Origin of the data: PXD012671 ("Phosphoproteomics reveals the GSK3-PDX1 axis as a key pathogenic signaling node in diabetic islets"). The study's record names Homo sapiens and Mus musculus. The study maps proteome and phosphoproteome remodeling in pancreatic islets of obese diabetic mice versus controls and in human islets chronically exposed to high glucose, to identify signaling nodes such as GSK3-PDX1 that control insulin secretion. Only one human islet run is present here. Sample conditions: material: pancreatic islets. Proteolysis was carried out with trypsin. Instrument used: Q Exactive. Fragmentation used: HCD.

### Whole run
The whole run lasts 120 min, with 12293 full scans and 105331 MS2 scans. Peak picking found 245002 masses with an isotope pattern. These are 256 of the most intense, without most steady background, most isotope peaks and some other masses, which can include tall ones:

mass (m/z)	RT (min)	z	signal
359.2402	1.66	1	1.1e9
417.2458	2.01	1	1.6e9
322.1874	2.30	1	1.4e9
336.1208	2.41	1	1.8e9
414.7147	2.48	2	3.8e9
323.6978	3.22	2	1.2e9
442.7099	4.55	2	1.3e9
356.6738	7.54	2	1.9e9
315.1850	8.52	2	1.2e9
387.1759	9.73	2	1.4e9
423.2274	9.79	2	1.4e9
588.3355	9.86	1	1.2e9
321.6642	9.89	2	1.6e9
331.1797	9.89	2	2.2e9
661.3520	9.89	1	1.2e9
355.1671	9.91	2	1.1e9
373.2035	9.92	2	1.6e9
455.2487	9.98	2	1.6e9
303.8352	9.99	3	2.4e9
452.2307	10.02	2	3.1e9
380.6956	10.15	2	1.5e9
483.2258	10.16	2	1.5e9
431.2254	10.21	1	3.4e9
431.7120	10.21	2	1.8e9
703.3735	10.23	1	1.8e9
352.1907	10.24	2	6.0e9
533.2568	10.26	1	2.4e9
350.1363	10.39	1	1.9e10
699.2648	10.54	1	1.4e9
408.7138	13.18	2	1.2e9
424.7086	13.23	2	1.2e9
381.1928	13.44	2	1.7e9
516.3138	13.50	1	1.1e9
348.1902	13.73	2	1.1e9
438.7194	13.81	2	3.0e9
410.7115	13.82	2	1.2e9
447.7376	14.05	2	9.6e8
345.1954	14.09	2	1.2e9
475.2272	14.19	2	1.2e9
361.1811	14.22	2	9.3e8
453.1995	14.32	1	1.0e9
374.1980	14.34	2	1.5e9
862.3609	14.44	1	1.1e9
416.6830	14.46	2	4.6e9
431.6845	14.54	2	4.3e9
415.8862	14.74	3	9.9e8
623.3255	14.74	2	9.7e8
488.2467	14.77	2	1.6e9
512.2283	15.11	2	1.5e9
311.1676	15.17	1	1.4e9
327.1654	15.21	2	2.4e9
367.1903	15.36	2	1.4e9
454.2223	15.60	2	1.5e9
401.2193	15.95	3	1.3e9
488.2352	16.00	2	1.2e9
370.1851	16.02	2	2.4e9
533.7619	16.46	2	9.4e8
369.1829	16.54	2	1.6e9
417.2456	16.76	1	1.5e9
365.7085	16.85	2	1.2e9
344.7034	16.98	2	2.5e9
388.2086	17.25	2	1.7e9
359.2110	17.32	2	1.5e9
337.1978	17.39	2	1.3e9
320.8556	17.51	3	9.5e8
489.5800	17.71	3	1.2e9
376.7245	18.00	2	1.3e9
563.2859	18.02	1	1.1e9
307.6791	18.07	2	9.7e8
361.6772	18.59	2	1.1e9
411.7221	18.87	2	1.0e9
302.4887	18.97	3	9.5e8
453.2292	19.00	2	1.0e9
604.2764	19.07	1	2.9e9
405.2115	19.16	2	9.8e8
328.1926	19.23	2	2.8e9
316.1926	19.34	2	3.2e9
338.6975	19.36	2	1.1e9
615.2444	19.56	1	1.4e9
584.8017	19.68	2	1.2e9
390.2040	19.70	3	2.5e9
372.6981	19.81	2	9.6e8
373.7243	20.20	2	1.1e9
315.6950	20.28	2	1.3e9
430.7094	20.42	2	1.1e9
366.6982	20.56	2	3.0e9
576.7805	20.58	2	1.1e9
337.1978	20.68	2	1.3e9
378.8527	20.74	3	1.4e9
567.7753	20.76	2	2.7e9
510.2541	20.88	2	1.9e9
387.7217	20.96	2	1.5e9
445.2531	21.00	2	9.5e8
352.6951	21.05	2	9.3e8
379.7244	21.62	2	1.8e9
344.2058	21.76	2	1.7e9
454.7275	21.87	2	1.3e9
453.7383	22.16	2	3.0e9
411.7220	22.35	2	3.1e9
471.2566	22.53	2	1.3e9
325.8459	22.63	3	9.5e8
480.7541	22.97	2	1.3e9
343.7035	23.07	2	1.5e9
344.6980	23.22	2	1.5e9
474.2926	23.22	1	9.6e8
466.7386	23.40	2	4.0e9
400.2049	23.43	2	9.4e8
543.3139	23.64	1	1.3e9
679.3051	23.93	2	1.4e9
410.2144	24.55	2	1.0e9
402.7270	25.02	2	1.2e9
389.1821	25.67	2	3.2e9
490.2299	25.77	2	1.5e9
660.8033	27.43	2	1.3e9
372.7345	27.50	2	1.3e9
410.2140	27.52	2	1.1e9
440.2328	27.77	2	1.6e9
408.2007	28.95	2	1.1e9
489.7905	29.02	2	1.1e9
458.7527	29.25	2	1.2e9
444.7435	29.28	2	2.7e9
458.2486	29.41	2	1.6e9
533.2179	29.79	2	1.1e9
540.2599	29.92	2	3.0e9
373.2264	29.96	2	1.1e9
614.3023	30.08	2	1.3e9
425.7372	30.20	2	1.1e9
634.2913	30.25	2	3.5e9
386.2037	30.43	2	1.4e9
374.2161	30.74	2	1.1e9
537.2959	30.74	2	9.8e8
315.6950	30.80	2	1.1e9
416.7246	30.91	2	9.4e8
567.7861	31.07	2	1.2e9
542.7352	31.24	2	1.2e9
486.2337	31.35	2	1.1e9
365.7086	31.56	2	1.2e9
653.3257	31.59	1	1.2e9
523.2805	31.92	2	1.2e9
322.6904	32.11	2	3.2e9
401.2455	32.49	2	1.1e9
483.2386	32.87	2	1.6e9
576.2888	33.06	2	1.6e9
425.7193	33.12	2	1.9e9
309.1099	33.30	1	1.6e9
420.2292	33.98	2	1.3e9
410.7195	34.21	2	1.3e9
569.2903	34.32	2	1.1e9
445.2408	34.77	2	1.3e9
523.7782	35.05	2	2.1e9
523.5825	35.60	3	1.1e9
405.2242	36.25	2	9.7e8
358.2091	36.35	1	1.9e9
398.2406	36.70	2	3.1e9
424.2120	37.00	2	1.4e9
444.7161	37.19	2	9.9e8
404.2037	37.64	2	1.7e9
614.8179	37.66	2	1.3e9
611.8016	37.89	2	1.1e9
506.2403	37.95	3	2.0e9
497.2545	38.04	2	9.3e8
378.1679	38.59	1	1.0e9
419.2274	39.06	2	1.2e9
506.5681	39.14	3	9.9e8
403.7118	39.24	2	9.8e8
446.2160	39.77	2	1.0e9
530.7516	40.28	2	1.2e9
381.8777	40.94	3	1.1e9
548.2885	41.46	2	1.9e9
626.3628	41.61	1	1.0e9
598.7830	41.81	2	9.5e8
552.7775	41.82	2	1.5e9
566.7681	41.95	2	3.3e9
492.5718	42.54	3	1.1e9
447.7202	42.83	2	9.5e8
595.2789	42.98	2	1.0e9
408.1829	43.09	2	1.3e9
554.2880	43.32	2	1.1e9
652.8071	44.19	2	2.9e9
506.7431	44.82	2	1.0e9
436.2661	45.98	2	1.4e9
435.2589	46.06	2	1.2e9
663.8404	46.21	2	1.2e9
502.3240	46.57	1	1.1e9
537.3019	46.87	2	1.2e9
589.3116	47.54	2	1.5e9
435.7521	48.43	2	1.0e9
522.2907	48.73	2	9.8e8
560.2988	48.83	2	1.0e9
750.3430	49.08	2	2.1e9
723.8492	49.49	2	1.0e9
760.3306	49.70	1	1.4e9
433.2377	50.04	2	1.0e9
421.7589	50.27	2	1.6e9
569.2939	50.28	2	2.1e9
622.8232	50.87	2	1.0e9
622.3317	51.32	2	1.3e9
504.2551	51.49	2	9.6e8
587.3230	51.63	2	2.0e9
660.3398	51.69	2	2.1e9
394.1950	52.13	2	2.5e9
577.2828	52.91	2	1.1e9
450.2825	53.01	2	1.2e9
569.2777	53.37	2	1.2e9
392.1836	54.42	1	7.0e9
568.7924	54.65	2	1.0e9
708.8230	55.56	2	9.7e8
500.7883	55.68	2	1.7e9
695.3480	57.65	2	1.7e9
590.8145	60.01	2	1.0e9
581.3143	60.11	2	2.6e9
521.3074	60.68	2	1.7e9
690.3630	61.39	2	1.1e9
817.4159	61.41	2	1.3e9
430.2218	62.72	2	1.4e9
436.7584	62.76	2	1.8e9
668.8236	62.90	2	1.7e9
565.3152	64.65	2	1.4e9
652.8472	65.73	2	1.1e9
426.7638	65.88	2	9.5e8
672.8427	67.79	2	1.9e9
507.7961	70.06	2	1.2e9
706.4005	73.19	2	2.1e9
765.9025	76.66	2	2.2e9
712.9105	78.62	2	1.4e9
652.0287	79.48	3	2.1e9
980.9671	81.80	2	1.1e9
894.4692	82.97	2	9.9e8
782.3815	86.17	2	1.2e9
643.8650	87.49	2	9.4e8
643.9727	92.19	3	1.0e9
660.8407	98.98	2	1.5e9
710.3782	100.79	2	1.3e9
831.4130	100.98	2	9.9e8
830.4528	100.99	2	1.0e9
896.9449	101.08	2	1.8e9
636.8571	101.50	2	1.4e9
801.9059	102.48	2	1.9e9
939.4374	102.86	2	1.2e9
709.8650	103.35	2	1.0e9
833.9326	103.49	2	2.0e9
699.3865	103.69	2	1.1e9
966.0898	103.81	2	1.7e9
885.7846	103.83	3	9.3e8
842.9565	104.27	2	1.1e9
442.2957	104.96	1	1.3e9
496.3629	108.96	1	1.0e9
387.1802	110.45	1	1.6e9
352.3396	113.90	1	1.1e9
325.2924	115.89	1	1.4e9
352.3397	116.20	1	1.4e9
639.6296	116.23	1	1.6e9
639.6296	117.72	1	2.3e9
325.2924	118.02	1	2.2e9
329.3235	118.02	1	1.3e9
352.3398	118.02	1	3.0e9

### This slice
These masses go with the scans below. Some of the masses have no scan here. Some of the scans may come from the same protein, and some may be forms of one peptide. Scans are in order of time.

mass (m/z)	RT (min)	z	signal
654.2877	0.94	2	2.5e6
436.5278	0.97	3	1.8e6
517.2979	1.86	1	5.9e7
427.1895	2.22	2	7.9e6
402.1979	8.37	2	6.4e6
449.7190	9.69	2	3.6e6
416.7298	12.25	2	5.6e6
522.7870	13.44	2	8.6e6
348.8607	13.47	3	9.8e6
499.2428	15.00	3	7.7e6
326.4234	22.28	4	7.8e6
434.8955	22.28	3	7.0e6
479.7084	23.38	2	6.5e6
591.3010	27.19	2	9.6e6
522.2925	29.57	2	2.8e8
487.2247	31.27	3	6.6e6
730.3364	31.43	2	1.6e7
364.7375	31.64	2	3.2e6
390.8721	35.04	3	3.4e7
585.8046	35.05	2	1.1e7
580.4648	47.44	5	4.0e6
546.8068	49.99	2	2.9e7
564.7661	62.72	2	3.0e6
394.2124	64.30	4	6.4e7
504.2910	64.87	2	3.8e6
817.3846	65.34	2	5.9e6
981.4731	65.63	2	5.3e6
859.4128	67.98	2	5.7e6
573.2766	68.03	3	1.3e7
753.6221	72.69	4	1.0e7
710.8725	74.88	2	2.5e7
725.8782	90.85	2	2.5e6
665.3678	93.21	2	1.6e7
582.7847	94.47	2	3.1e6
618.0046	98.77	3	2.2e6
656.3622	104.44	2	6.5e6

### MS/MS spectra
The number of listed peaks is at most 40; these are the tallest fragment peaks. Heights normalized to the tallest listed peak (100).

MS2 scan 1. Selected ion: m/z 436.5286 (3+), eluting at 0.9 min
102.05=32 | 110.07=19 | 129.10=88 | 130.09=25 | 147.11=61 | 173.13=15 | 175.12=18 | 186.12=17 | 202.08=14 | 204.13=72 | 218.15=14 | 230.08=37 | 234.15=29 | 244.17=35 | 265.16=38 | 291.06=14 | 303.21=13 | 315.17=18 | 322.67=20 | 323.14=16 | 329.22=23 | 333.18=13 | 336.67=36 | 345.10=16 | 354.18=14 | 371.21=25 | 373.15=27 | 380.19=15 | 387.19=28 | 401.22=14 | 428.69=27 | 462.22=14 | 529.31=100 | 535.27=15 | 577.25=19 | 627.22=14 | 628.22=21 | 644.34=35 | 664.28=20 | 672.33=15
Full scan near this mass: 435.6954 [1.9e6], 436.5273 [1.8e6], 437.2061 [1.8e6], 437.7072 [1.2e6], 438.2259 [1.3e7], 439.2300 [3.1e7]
Leading candidate: KGNAEGSSDEEGK (0.99)
Ions assigned:
129.10,y1-H2O
204.13,y2
147.11,y1
102.05,imm(E)
371.21,b4
130.09,y1-NH3
664.28,y6
577.25,y5
315.17,y3-H2O
186.12,b2
462.22,y4
354.18,b4-NH3
333.18,y3

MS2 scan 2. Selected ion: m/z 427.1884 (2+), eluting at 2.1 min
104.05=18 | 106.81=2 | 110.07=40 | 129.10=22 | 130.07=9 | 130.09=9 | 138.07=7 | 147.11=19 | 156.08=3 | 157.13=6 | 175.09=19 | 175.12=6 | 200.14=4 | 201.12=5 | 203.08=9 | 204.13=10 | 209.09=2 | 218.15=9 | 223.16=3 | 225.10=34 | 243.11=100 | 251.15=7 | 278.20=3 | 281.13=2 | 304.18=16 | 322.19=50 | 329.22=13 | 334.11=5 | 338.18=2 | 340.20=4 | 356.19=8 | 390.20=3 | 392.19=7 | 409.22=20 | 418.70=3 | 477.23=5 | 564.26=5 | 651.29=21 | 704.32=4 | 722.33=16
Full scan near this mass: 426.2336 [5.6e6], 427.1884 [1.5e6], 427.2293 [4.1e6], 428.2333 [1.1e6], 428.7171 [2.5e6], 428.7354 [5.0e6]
Leading candidate: MASSSGEGK (0.99)
Ions assigned:
129.10,y1-H2O
651.29,y7
147.11,y1
175.09,a2
104.05,imm(M)
722.33,y8
204.13,y2
130.09,y1-NH3
203.08,b2
564.26,y6
477.23,y5
704.32,y8-H2O
390.20,y4

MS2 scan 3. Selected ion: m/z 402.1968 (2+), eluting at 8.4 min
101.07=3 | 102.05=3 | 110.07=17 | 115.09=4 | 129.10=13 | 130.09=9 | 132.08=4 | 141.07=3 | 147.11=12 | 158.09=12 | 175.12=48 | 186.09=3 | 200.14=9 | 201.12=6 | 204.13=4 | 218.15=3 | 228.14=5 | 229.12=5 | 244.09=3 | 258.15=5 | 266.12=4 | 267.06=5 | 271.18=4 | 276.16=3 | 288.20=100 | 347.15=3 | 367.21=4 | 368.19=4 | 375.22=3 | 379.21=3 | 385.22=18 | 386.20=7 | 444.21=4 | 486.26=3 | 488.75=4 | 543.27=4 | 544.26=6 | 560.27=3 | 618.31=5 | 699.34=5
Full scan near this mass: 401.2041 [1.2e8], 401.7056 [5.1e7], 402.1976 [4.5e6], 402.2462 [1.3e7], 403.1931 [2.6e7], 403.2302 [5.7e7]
Leading candidate: NADQVEK (0.98)
Ions assigned:
129.10,y1-H2O
158.09,a2
147.11,y1
130.09,y1-NH3
258.15,y2-H2O
618.31,y5
375.22,y3
276.16,y2
102.05,imm(E)
486.26,y4-NH3
101.07,imm(Q)
186.09,b2

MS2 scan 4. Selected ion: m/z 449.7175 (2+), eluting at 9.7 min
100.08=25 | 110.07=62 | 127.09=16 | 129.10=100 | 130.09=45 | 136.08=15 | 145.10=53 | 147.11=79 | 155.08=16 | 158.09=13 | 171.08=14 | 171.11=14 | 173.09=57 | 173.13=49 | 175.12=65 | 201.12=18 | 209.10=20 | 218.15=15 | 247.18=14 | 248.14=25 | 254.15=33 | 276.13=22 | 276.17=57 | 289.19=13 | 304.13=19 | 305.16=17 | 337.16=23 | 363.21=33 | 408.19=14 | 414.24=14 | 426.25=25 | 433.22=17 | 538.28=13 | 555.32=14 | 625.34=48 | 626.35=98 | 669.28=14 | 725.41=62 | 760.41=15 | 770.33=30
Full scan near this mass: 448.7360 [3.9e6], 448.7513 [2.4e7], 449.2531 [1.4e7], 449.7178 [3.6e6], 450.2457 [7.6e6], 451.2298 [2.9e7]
Leading candidate: KTDYDTR (0.99)
Ions assigned:
175.12,y1
276.17,y2
770.33,y6
136.08,imm(Y)
669.28,y5
158.09,y1-NH3

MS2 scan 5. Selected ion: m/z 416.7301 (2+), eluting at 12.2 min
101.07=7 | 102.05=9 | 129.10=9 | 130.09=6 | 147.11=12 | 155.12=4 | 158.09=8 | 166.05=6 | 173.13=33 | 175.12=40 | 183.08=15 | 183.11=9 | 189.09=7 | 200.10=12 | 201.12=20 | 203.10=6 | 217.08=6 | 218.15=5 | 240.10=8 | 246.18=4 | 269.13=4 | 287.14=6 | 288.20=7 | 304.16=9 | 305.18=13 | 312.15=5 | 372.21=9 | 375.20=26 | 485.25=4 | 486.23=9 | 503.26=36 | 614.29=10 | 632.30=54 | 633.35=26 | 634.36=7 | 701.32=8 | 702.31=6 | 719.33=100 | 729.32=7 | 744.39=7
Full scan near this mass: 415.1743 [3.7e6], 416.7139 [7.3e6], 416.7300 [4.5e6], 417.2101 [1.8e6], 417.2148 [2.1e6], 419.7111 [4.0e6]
Leading candidate: AQSLQSAK (0.99)
Ions assigned:
633.35,y6
201.12,y2-NH3
183.08,b2-NH3
305.18,y3
200.10,b2
147.11,y1
129.10,y1-H2O
372.21,y7-H2O++
744.39,y7-NH3
101.07,imm(Q)
287.14,b3
130.09,y1-NH3
218.15,y2
269.13,b3-H2O

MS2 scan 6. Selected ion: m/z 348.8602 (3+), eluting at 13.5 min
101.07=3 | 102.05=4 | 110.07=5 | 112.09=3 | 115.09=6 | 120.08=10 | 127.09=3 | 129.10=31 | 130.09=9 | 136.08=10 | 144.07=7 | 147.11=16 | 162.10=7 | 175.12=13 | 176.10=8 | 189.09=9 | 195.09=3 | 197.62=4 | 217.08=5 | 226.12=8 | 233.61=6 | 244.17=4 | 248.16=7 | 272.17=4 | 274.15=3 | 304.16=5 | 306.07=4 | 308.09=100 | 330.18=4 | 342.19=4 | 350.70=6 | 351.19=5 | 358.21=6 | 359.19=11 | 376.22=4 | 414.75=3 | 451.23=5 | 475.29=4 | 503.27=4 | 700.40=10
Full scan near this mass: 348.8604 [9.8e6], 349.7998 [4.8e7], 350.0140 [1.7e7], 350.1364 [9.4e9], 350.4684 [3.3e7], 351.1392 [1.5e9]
Leading candidate: DTKPQVQTK (0.99)
Ions assigned:
129.10,y1-H2O
147.11,y1
359.19,y3-NH3
700.40,y6
189.09,a2
130.09,y1-NH3
248.16,y2
358.21,y3-H2O
350.70,y6++
217.08,b2
342.19,y6-NH3++
475.29,y4
376.22,y3
414.75,y7++
101.07,imm(Q)

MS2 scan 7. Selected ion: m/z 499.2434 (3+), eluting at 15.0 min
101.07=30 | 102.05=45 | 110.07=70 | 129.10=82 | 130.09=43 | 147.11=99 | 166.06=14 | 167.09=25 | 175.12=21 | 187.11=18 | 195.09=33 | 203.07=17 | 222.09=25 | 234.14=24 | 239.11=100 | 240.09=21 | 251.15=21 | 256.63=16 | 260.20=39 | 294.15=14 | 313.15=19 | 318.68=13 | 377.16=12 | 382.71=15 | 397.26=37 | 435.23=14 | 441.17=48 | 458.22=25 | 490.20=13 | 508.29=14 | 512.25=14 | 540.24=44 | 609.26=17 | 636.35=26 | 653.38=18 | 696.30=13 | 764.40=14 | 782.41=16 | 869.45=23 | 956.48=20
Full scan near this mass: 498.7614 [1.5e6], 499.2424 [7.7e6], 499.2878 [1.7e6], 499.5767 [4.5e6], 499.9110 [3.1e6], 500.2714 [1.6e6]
Leading candidate: THSDVSSEQQHLK (0.99)
Ions assigned:
239.11,b2
147.11,y1
129.10,y1-H2O
110.07,imm(H)
441.17,b4
102.05,imm(E)
540.24,b5
130.09,y1-NH3
260.20,y2
397.26,y3
101.07,imm(Q)
636.35,y5-NH3
869.45,y7
251.15,int. HL
956.48,y8
187.11,int. VS
653.38,y5
609.26,b6-H2O
203.07,int. SD
782.41,y6
382.71,y6-H2O++
512.25,a5
508.29,y4-NH3
435.23,y7++
764.40,y6-H2O
318.68,y5-NH3++
696.30,b7-H2O

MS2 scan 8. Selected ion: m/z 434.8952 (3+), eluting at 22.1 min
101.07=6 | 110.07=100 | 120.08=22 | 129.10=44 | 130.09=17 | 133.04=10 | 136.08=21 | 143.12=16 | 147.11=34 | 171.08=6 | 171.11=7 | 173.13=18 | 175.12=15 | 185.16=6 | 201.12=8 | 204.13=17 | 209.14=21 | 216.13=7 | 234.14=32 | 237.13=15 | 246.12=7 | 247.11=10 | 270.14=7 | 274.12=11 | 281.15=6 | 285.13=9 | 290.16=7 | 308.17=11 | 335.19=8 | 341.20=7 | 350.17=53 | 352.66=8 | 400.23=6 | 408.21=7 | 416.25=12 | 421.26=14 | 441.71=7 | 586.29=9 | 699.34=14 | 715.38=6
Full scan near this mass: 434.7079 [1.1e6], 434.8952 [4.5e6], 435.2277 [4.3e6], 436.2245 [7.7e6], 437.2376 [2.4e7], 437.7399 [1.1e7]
Leading candidate: HVALHQEFHGK (0.99)
Ions assigned:
110.07,imm(H)
129.10,y1-H2O
147.11,y1
120.08,imm(F)
209.14,a2
204.13,y2
130.09,y1-NH3
143.12,int. VA-CO
237.13,b2
421.26,b4
308.17,b3
285.13,int. FH
408.21,b7++
441.71,y7++
341.20,y3
290.16,b3-H2O
171.11,int. VA
101.07,imm(Q)

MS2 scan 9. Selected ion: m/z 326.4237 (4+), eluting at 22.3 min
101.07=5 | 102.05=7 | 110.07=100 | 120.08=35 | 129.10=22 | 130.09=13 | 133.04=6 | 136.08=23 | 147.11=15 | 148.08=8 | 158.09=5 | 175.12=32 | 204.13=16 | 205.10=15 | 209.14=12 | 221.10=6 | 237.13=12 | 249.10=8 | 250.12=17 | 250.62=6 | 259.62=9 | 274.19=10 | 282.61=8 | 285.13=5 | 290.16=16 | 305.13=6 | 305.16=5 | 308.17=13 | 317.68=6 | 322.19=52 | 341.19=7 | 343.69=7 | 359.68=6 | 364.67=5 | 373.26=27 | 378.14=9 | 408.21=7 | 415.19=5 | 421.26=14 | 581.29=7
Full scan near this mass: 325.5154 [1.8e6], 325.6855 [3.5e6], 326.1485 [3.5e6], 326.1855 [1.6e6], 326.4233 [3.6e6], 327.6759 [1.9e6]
Same neutral mass as scan 8, at another charge and at about the same time. The peaks in common include that scan's b2, b3, b4, b7++, y1, y2 and y3.
Leading candidate: HVALHQEFHGK (0.99)
Ions assigned:
110.07,imm(H)
322.19,int. ALH
120.08,imm(F)
129.10,y1-H2O
204.13,y2
290.16,b3-H2O
147.11,y1
421.26,b4
130.09,y1-NH3
308.17,b3
237.13,b2
209.14,a2
343.69,b6++
408.21,b7++
341.19,y3
102.05,imm(E)
285.13,int. FH
101.07,imm(Q)
364.67,y6-NH3++

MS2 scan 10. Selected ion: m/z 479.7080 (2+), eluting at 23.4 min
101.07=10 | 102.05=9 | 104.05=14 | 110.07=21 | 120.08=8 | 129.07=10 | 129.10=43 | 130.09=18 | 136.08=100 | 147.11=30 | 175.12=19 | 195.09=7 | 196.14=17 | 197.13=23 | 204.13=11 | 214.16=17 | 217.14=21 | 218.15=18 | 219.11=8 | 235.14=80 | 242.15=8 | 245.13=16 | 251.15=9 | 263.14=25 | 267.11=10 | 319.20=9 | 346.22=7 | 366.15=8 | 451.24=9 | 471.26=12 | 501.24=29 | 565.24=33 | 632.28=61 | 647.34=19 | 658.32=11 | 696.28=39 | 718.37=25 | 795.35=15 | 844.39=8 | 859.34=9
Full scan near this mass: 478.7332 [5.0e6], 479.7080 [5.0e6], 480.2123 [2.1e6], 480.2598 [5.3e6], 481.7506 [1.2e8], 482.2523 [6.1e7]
Leading candidate: VYMGEM(+15.99)GR (0.98)
Ions assigned:
136.08,imm(Y)
235.14,a2
632.28,y6-CH4SO
696.28,y6
565.24,y5
501.24,y5-CH4SO
263.14,b2
175.12,y1
245.13,b2-H2O
795.35,y7-CH4SO
104.05,imm(M)
102.05,imm(E)
859.34,y7

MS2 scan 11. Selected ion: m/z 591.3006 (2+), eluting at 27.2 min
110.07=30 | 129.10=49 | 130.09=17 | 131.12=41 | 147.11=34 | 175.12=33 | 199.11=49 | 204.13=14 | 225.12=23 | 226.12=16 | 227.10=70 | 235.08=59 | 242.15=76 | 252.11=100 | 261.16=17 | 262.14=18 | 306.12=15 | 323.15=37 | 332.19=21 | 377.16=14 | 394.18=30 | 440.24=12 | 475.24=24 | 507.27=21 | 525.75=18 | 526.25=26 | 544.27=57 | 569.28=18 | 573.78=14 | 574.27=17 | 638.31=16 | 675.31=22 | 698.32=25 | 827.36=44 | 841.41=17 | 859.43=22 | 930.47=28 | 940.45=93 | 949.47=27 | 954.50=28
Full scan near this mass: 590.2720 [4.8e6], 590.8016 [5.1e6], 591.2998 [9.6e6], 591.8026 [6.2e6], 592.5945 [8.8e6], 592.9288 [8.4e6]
Leading candidate: LQLEEEQHR (0.99)
Ions assigned:
940.45,y7
242.15,b2
827.36,y6
175.12,y1
110.07,imm(H)
526.25,y8-NH3++
698.32,y5
225.12,b2-NH3
569.28,y4
525.75,y8-H2O++
440.24,y3
Probable second peptide in the scan: NHGVVMPDANK, charge 2, m/z 591.29; its peaks: y1 147.11, b2 252.11, y2 261.16, y3 332.19, b5 507.27, y5 544.27, b6 638.31, y6 675.31, y9 930.47

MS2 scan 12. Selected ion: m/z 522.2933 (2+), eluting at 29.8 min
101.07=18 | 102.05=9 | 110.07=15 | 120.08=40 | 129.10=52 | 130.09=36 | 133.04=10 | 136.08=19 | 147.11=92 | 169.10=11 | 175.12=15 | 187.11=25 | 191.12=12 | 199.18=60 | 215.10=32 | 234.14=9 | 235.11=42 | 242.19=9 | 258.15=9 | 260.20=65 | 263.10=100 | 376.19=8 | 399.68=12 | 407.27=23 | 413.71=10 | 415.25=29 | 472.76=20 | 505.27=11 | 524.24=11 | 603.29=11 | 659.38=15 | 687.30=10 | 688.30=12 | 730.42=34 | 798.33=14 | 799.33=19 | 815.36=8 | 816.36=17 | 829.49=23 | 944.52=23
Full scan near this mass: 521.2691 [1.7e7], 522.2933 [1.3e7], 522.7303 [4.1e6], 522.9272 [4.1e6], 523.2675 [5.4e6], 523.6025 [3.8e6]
Leading candidate: VDVANRLEK (0.90)
Ions assigned:
147.11,y1
129.10,y1-H2O
130.09,y1-NH3
730.42,y6
215.10,b2
415.25,y7++
187.11,a2
829.49,y7
944.52,y8
472.76,y8++
659.38,y5
102.05,imm(E)
258.15,y2-H2O

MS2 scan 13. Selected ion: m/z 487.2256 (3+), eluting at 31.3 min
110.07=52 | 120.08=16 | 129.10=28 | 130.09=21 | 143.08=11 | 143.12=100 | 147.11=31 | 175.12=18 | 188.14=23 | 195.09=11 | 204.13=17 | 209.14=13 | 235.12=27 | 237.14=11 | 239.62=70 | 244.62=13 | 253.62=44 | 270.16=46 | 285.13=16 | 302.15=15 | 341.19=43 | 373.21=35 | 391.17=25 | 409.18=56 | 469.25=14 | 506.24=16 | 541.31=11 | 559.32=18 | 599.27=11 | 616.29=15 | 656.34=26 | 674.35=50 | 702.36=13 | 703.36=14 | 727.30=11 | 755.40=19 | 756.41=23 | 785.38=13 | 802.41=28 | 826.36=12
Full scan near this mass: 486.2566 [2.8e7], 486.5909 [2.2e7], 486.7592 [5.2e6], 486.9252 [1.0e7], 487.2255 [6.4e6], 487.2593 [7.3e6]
Leading candidate: FHC(+57.02)VGGSVQDPEK (0.99)
Ions assigned:
110.07,imm(H)
373.21,y3
147.11,y1
802.41,y7
129.10,y1-H2O
130.09,y1-NH3
285.13,b2
120.08,imm(F)
616.29,y5
244.62,y4++
785.38,y7-NH3
826.36,b8-H2O
727.30,b7-H2O
599.27,y5-NH3

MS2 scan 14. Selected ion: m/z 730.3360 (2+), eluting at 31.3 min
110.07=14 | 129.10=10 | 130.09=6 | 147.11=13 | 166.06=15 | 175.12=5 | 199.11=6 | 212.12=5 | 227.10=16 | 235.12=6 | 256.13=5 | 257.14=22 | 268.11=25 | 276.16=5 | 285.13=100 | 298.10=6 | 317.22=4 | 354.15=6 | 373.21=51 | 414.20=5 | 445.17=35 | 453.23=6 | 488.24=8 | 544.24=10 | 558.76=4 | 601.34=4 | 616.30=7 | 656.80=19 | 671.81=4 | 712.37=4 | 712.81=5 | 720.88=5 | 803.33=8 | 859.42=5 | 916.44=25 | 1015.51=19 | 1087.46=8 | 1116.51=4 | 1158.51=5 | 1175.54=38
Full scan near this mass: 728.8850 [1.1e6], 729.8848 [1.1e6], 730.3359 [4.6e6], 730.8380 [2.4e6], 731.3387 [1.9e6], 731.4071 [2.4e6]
The same neutral mass as scan 13, in a different charge state and at about the same time. Shared peaks include that scan's b2, y1, y3 and y5.
Leading candidate: FHC(+57.02)VGGSVQDPEK (0.99)
Ions assigned:
285.13,b2
373.21,y3
1175.54,y11
445.17,b3
916.44,y9
257.14,a2
1015.51,y10
656.80,y12++
227.10,int. PE
110.07,imm(H)
147.11,y1
129.10,y1-H2O
544.24,b4
488.24,y4
1087.46,b10
616.30,y5
199.11,int. PE-CO
130.09,y1-NH3
298.10,int. HC(+57.02)
859.42,y8
276.16,y2
1158.51,y11-NH3

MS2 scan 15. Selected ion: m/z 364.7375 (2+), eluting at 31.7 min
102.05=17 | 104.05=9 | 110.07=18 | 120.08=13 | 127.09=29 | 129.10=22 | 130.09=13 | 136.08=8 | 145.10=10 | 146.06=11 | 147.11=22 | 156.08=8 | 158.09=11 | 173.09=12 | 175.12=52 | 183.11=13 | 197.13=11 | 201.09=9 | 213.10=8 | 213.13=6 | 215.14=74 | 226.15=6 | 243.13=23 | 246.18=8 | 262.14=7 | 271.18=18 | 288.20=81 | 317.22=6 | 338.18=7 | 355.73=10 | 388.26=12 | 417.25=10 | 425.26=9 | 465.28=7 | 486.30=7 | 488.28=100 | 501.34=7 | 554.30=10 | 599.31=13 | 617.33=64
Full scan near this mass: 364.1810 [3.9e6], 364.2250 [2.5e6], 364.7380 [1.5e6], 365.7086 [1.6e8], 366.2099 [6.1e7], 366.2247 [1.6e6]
Leading candidate: QVIAAVK (0.90)
Ions assigned:
147.11,y1
129.10,y1-H2O
130.09,y1-NH3
388.26,y4
355.73,prec-H2O++
246.18,y2
465.28,b5-H2O
501.34,y5
317.22,y3

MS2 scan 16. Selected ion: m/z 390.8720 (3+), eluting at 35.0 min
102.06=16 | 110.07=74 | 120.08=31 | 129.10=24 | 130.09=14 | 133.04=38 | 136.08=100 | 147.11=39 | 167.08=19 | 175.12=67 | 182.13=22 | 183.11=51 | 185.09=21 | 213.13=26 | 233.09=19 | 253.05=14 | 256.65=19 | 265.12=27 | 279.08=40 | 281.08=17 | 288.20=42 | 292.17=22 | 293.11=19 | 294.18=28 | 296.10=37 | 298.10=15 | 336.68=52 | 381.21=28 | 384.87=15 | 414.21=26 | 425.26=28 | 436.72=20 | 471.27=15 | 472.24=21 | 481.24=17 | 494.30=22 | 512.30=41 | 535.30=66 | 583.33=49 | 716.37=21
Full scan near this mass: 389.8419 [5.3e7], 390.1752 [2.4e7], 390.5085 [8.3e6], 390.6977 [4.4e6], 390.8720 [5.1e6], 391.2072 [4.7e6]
Leading candidate: QVAAEHGFGVR (0.99)
Ions assigned:
110.07,imm(H)
175.12,y1
535.30,y5
336.68,y6++
120.08,imm(F)
472.24,y9++
436.72,y8++
481.24,b5-H2O
102.06,imm(E)
384.87,prec-H2O+++

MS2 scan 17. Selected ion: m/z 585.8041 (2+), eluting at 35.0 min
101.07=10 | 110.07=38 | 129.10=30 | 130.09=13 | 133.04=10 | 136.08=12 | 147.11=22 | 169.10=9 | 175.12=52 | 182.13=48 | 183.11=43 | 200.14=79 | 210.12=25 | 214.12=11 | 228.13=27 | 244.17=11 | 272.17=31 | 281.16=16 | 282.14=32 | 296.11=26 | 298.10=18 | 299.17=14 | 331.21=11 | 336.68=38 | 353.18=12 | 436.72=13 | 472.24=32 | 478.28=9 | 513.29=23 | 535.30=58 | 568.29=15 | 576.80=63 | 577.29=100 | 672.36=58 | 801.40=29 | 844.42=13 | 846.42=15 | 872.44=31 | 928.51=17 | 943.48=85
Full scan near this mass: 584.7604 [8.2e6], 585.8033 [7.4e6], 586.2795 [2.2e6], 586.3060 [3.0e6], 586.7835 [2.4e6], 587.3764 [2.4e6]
Same neutral mass as scan 16, at another charge and at about the same time. The peaks in common include scan 16's y1, y5, y6++, y8++ and y9++.
Leading candidate: QVAAEHGFGVR (0.99)
Ions assigned:
577.29,prec-NH3++
943.48,y9
200.14,a2
576.80,prec-H2O++
672.36,y6
535.30,y5
175.12,y1
110.07,imm(H)
336.68,y6++
282.14,b3-NH3
472.24,y9++
872.44,y8
801.40,y7
228.13,b2
210.12,b2-H2O
281.16,b3-H2O
299.17,b3
436.72,y8++
353.18,b4-NH3
331.21,y3
101.07,a1
478.28,y4

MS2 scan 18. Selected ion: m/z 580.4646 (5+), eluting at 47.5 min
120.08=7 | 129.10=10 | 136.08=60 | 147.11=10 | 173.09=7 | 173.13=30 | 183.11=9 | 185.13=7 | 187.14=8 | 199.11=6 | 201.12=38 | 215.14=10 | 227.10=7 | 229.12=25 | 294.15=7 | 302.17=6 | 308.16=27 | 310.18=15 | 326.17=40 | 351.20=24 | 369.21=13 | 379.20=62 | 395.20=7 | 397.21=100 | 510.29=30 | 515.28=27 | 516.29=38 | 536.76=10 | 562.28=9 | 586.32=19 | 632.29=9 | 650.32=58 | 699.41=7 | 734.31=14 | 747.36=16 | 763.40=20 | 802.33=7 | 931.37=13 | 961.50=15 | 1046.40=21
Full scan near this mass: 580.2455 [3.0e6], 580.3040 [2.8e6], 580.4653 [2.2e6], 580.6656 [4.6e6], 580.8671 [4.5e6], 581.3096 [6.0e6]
Leading candidate: YGEGGHYHAHVDSGPVYPETIC(+57.02)SHTK (0.60)
Ions assigned:
136.08,imm(Y)
734.31,b14++
536.76,y9++
147.11,y1
129.10,y1-H2O
632.29,y5

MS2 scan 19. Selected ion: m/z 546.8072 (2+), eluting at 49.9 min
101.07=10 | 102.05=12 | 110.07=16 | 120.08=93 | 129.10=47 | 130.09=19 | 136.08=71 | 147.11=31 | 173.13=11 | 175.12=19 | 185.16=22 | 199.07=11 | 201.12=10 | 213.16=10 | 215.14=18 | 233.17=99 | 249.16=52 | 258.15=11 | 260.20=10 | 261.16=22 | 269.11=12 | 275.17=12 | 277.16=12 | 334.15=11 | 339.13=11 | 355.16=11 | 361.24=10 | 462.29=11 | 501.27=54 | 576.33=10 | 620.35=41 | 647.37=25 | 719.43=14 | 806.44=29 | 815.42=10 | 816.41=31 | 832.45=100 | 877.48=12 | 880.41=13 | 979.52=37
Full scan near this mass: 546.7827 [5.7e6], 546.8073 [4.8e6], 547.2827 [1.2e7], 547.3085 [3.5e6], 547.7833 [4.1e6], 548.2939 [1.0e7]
Leading candidate: IFGQANTTLK (0.99)
Ions assigned:
832.45,y8
233.17,a2
120.08,imm(F)
129.10,y1-H2O
979.52,y9
147.11,y1
647.37,y6
261.16,b2
130.09,y1-NH3
215.14,int. TL
462.29,y4
101.07,imm(Q)
260.20,y2
576.33,y5
361.24,y3

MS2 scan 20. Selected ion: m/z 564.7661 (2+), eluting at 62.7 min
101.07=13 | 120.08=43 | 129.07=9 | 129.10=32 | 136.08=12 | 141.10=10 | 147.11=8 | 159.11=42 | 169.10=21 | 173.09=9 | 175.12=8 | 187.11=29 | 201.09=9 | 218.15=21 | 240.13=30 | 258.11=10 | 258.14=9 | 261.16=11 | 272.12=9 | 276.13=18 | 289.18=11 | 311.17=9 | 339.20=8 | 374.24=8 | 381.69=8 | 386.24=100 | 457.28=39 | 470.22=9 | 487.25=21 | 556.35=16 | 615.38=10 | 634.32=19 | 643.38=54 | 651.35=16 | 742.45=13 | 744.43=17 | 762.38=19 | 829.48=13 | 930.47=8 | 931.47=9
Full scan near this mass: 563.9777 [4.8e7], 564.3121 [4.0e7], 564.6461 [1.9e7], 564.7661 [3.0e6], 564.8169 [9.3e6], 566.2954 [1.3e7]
Leading candidate: no peptide assigned

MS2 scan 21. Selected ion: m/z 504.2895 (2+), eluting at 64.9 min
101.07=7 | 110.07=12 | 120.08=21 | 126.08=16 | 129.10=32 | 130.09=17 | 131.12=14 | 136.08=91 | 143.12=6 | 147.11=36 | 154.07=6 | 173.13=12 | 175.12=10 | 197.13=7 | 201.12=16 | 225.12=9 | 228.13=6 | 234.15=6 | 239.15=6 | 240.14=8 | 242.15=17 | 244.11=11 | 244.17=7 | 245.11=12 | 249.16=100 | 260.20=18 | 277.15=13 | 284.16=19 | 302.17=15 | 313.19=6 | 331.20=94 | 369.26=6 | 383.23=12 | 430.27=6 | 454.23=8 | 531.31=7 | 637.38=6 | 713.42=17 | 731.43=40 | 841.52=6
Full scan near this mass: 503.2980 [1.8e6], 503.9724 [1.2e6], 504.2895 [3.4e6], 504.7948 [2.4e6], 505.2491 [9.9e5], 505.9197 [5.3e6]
Leading candidate: YISITVPSK (0.90)
Ions assigned:
249.16,a2
331.20,y3
136.08,imm(Y)
731.43,y7
147.11,y1
129.10,y1-H2O
284.16,int. VPS
130.09,y1-NH3
713.42,y7-H2O
201.12,int. IS
302.17,int. SIT
277.15,b2
173.13,int. IS-CO
197.13,int. VP
531.31,y5
234.15,y2
313.19,y3-H2O
430.27,y4

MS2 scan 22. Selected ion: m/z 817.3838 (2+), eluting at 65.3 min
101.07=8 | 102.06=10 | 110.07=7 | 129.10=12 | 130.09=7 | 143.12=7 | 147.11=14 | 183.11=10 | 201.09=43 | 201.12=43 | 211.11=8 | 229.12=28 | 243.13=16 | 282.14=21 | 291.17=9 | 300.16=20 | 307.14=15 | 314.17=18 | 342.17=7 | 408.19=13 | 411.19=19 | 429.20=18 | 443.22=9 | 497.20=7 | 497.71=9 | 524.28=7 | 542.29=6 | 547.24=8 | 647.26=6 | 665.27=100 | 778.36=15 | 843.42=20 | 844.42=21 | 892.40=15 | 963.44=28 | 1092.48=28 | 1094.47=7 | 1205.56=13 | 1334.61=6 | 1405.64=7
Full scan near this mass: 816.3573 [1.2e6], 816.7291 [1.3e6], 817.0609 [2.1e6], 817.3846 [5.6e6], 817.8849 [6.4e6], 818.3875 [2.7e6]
Leading candidate: EVAELEANLPC(+57.02)TC(+57.02)K (0.99)
Ions assigned:
665.27,y5
201.12,a2
201.09,int. AE
1092.48,y9
229.12,b2
963.44,y8
282.14,b3-H2O
300.16,b3
411.19,b4-H2O
314.17,int. AEL
429.20,b4
243.13,int. EL
778.36,y6
307.14,y2
892.40,y7
147.11,y1
1205.56,y10
408.19,y3
129.10,y1-H2O
102.06,a1
443.22,int. AELE
211.11,b2-H2O
130.09,y1-NH3
1405.64,y12
542.29,b5
647.26,y5-H2O
1334.61,y11

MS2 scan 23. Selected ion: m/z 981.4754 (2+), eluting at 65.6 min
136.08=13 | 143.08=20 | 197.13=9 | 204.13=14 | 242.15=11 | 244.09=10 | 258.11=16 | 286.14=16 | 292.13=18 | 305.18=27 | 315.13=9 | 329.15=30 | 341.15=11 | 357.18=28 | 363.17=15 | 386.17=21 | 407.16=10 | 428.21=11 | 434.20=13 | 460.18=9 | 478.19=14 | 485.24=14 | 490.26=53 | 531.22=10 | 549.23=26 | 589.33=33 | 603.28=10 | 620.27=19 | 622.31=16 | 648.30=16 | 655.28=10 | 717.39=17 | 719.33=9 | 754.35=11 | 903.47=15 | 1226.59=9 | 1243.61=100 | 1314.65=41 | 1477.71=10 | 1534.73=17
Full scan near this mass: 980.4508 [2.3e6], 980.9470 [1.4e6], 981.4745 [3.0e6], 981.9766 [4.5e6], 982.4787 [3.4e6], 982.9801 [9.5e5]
Leading candidate: AAVDAGFVPNDM(+57.02)QVGQTGK (0.40); AAVDAGFVPND(+57.02)MQVGQTGK (0.30)
Ions assigned, assuming the first:
490.26,y5
589.33,y6
357.18,b4
305.18,y3
143.08,b2
717.39,y7
1534.73,y14
286.14,int. AVD
485.24,b6
204.13,y2
428.21,b5
242.15,b3
244.09,int. DAG
1477.71,y13

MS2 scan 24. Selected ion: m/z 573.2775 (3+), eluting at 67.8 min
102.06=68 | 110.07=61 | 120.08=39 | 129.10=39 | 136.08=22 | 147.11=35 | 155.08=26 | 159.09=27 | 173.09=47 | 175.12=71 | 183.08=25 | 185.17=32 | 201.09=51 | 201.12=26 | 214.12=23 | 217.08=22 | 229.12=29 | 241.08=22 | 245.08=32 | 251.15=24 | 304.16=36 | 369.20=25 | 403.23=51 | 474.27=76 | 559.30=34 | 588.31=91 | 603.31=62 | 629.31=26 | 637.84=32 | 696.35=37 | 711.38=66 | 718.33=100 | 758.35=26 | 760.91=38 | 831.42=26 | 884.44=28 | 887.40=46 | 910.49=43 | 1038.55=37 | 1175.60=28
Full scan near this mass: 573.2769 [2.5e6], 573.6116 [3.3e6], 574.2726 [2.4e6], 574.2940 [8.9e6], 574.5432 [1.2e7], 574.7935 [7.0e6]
Leading candidate: KEELEEELDEAVER (0.99)
Ions assigned:
718.33,y6
474.27,y4
175.12,y1
102.06,imm(E)
603.31,y5
403.23,y3
887.40,b7
304.16,y2
629.31,b5
758.35,b6
831.42,y7

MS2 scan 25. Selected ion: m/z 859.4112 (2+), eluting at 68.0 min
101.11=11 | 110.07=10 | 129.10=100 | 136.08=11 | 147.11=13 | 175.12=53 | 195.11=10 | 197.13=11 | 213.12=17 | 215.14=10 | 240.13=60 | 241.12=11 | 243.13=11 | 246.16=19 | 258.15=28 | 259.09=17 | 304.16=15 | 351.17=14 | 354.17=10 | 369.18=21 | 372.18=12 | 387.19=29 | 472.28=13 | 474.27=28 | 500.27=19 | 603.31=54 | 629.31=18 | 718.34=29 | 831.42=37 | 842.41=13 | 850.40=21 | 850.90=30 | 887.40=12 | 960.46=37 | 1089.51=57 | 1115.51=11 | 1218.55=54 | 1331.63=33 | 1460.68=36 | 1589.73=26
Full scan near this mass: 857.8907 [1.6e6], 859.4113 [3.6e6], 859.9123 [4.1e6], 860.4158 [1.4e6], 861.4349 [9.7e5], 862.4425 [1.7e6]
Same neutral mass as scan 24, in a different charge state and at about the same time. The peaks in common include that scan's b5, b7, y1, y2, y4, y5, y6 and y7.
Leading candidate: KEELEEELDEAVER (0.99)
Ions assigned:
240.13,b2-H2O
1089.51,y9
603.31,y5
1218.55,y10
175.12,y1
831.42,y7
960.46,y8
1460.68,y12
1331.63,y11
850.90,prec-NH3++
718.34,y6
387.19,b3
258.15,b2
474.27,y4
1589.73,y13
369.18,b3-H2O
850.40,prec-H2O++
500.27,b4
629.31,b5
259.09,int. EE
304.16,y2
472.28,a4
372.18,int. EEL
887.40,b7
101.11,a1
1115.51,b9
243.13,int. EL
241.12,b2-NH3
215.14,int. EL-CO
354.17,int. EEL-H2O

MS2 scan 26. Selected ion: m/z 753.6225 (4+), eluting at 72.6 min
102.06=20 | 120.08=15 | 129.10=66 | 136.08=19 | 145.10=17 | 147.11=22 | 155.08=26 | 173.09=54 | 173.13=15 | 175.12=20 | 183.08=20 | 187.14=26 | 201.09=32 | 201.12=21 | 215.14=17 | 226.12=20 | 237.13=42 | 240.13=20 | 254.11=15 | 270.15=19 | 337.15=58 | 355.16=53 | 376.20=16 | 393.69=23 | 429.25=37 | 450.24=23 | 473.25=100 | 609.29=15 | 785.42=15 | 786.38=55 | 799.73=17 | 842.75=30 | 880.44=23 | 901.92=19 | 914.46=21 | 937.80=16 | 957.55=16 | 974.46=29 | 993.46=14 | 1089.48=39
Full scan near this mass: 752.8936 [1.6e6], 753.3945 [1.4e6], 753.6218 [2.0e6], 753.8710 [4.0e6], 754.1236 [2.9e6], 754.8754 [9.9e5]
Leading candidate: EAATLEVERPLPMEVEKN(+0.98)STPSEPGSGR (0.90)
Ions assigned:
473.25,y5
786.38,y8
173.09,a2
355.16,b4-H2O
237.13,y5++
1089.48,y11
201.09,b2
842.75,y23+++
974.46,y10
155.08,int. PG
187.14,int. TL-CO
393.69,y8++
880.44,y24+++
102.06,a1
183.08,b2-H2O
175.12,y1
901.92,y17++
215.14,int. TL
799.73,y22+++
937.80,y26+++
376.20,y4
254.11,b3-H2O
609.29,y12++

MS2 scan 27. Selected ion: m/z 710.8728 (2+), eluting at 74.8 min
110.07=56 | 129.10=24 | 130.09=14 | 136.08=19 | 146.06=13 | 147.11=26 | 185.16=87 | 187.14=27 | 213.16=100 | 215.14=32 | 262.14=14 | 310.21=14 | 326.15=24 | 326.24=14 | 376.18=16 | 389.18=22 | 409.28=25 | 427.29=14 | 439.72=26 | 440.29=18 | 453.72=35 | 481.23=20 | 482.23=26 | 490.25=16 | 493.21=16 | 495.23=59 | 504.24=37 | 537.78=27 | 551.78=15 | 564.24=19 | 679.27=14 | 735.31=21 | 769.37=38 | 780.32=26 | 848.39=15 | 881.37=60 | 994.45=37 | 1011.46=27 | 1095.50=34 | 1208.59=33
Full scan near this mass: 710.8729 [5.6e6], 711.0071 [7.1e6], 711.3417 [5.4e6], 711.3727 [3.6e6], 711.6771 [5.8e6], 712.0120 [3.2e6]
Leading candidate: LVLTLTTDAC(+57.02)EGK (0.99)
Ions assigned:
213.16,b2
185.16,a2
881.37,y8
994.45,y9
1095.50,y10
1208.59,y11
215.14,int. LT
187.14,int. LT-CO
147.11,y1
780.32,y7
409.28,b4-H2O
129.10,y1-H2O
564.24,y5
493.21,y4
679.27,y6
130.09,y1-NH3
326.24,b3
427.29,b4

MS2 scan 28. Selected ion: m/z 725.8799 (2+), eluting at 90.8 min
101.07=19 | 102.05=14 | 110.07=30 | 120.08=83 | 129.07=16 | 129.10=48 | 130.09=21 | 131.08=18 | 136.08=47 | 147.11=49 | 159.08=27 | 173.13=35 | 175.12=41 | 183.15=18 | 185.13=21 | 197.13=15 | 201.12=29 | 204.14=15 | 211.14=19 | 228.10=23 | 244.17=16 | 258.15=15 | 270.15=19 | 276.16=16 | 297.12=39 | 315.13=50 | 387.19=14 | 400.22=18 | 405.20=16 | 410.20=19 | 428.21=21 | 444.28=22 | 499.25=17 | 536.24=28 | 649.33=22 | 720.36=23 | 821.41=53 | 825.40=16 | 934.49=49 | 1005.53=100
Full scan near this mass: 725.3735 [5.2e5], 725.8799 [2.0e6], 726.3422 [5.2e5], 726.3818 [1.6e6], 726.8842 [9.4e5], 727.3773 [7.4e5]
Leading candidate: GTSSIAITALMEEK (0.99)
Ions assigned:
1005.53,y9
821.41,y7
315.13,b4-H2O
934.49,y8
147.11,y1
129.10,y1-H2O
173.13,int. SI-CO
201.12,int. SI
536.24,y4
159.08,b2
228.10,b3-H2O
720.36,y6
649.33,y5
185.13,int. IA
428.21,b5-H2O
130.09,y1-NH3
131.08,a2
499.25,b6-H2O
405.20,y3
276.16,y2
258.15,y2-H2O
387.19,y3-H2O
102.05,imm(E)

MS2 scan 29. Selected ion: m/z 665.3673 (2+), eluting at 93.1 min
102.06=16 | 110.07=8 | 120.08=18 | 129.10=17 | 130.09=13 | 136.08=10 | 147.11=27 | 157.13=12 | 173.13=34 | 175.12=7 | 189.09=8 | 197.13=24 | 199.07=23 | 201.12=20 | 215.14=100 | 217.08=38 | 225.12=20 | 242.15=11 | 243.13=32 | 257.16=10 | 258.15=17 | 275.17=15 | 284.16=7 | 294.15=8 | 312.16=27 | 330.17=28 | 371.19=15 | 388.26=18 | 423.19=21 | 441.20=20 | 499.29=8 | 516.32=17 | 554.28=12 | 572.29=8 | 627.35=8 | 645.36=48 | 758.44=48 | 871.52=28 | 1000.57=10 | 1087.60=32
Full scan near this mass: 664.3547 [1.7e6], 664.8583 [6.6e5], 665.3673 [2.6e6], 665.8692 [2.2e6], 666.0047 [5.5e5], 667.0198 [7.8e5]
Leading candidate: ELSELIEQLQK (0.99)
Ions assigned:
215.14,a2
758.44,y6
645.36,y5
217.08,int. SE
173.13,int. LS-CO
243.13,b2
1087.60,y9
330.17,b3
871.52,y7
147.11,y1
312.16,b3-H2O
199.07,int. SE-H2O
441.20,b4-H2O
201.12,int. LS
225.12,b2-H2O
388.26,y3
258.15,y2-NH3
516.32,y4
129.10,y1-H2O
102.06,a1
371.19,int. IEQ
275.17,y2
130.09,y1-NH3
554.28,b5-H2O
242.15,int. QL
257.16,y2-H2O
1000.57,y8
499.29,y4-NH3
189.09,int. SE-CO
572.29,b5
627.35,y5-H2O

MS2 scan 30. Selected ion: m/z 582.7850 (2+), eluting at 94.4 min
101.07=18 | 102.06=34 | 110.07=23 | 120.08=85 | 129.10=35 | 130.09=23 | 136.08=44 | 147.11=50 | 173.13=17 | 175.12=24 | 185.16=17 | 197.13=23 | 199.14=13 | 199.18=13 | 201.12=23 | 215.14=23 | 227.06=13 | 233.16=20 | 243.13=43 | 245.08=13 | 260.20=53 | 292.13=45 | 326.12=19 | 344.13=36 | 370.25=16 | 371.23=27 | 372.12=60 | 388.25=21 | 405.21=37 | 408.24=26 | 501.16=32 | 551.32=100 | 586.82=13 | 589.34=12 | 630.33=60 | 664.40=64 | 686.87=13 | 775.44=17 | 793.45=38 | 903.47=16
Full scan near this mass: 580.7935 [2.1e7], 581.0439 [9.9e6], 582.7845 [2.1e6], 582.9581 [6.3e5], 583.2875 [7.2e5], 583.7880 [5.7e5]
Leading candidate: C(+39.99)DLEIYQLK (0.70)
Ions assigned:
551.32,y4
664.40,y5
372.12,b3
260.20,y2
147.11,y1
292.13,int. YQ
136.08,imm(Y)
243.13,int. LE
793.45,y6
405.21,int. IYQ
344.13,a3
129.10,y1-H2O
102.06,imm(E)
501.16,b4
371.23,y3-NH3
130.09,y1-NH3
215.14,int. LE-CO
388.25,y3
101.07,imm(Q)
775.44,y6-H2O
370.25,y3-H2O

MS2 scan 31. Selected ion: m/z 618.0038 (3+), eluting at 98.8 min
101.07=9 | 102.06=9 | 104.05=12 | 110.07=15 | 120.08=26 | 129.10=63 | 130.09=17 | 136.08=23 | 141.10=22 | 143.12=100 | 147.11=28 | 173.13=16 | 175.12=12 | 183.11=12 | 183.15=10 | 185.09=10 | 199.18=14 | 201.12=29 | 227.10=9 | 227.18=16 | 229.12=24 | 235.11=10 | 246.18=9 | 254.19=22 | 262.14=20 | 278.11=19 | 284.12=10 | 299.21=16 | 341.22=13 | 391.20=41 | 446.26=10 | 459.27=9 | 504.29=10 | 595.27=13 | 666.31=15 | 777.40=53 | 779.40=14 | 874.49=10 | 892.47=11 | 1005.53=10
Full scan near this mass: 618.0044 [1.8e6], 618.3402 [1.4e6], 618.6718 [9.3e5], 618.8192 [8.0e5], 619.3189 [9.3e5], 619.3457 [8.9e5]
Leading candidate: (+57.02)-LKPEGLHQLLAGFEDK (0.35)
Ions assigned:
143.12,a1
129.10,y1-H2O
777.40,y14++
147.11,y1
120.08,imm(F)
141.10,b2-H2O++
262.14,y2
130.09,y1-NH3
299.21,b2
227.18,int. LL
666.31,y6
110.07,imm(H)
779.40,y7
199.18,int. LL-CO
595.27,y5
892.47,y8
284.12,int. PEG
227.10,int. PE
101.07,imm(Q)
102.06,imm(E)

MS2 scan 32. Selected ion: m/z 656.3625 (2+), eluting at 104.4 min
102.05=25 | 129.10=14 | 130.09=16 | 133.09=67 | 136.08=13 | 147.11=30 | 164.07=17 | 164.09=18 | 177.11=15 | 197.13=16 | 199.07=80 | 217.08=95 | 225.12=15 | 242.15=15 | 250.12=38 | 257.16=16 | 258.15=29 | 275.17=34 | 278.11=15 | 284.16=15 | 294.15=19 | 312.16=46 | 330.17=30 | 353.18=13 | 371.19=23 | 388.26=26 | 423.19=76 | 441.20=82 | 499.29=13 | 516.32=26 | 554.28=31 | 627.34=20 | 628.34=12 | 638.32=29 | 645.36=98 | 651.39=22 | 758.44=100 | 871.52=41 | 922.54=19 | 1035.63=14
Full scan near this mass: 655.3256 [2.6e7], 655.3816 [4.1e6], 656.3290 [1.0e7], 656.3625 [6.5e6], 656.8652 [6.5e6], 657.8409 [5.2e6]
Compared with scan 29, this peptide measures about 18.01 Da lighter. Shared peaks include that scan's b3, y1, y2, y3, y4, y5, y6 and y7. Shifted by that mass: that scan's b5 to 554.28.
Leading candidate: ELSE(-18.01)LIEQLQK (0.55); E(-18.01)LSELIEQLQK (0.20); ELS(-18.01)ELIEQLQK (0.15)
Ions assigned, assuming the first:
758.44,y6
645.36,y5
441.20,b4
199.07,int. SE(-18.01)
423.19,b4-H2O
312.16,b3-H2O
871.52,y7
275.17,y2
554.28,b5
330.17,b3
147.11,y1
258.15,y2-NH3
516.32,y4
388.26,y3
102.05,a1
371.19,int. IEQ
627.34,y5-H2O
130.09,y1-NH3
257.16,y2-H2O
225.12,b2-H2O
242.15,int. QL
129.10,y1-H2O
353.18,int. IEQ-H2O
499.29,y4-NH3

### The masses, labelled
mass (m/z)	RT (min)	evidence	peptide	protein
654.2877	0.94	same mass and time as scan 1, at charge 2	KGNAEGSSDEEGK	HDGF
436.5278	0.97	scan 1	KGNAEGSSDEEGK	HDGF
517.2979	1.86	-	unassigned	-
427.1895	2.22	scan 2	MASSSGEGK	POR
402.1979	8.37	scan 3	NADQVEK	PPL
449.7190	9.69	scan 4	KTDYDTR	RBBP6
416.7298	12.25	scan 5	AQSLQSAK	PPL
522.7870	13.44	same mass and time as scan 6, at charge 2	DTKPQVQTK	PPL
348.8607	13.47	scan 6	DTKPQVQTK	PPL
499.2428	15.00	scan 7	THSDVSSEQQHLK	NR3C1
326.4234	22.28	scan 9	HVALHQEFHGK	FMC1
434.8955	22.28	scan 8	HVALHQEFHGK	FMC1
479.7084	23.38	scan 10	VYMGEM(+15.99)GR	POR
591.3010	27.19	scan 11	LQLEEEQHR	PPL
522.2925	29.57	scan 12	VDVANRLEK	PPL
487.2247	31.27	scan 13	FHC(+57.02)VGGSVQDPEK	PCSK2
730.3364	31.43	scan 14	FHC(+57.02)VGGSVQDPEK	PCSK2
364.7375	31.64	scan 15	QVIAAVK	NR3C1
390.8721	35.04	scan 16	QVAAEHGFGVR	PCSK2
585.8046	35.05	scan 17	QVAAEHGFGVR	PCSK2
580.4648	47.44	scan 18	YGEGGHYHAHVDSGPVYPETIC(+57.02)SHTK (uncertain)	P4HTM, if the peptide is right
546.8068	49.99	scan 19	IFGQANTTLK	ACSL1
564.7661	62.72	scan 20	unassigned	-
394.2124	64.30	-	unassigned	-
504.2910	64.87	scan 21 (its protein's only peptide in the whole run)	YISITVPSK	SLC35B3 (rests on one peptide)
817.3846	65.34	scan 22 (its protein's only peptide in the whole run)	EVAELEANLPC(+57.02)TC(+57.02)K	UBE2F (rests on one peptide)
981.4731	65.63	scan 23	AAVDAGFVPNDM(+57.02)QVGQTGK (only a guess)	ETFA, if the peptide is right
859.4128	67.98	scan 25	KEELEEELDEAVER	PCSK2
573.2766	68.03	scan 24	KEELEEELDEAVER	PCSK2
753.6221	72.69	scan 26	EAATLEVERPLPMEVEKN(+0.98)STPSEPGSGR	HDGF
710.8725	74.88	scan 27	LVLTLTTDAC(+57.02)EGK	PCSK2
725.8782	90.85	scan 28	GTSSIAITALMEEK	RBBP6
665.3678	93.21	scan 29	ELSELIEQLQK	PPL
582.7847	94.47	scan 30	C(+39.99)DLEIYQLK (uncertain)	PPL, if the peptide is right
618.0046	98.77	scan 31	(+57.02)-LKPEGLHQLLAGFEDK (only a guess)	ITPA, if the peptide is right
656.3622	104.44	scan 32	ELSE(-18.01)LIEQLQK (site uncertain)	PPL

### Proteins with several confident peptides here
- Scans 1 and 26: 2 peptides of Hepatoma-derived growth factor (HDGF, P51858). These scans cover residues 126-138 and 181-208 of its 240 residues.
- Scans 2 and 10: 2 peptides of NADPH--cytochrome P450 reductase (POR, P16435). These scans cover residues 258-265 and 405-413 of its 677 residues.
- Scans 3, 5, 6, 11, 12, 29 and 32: 6 peptides of Periplakin (PPL, O60437). These scans cover residues 26-43, 611-619, 722-729, 1281-1289 and 1464-1472 of its 1756 residues. Scan 30 may belong here too.
- Scans 4 and 28: 2 peptides of E3 ubiquitin-protein ligase RBBP6 (RBBP6, Q7Z6E9). These scans cover residues 449-462 and 1474-1480 of its 1792 residues.
- Scans 7 and 15: 2 peptides of Glucocorticoid receptor (NR3C1, P04150). These scans cover residues 159-171 and 570-576 of its 777 residues.
- Scans 13, 14, 16, 17, 24, 25 and 27: 4 peptides of Neuroendocrine convertase 2 (PCSK2, P16519). These scans cover residues 48-58, 466-478, 485-497 and 616-629 of its 638 residues.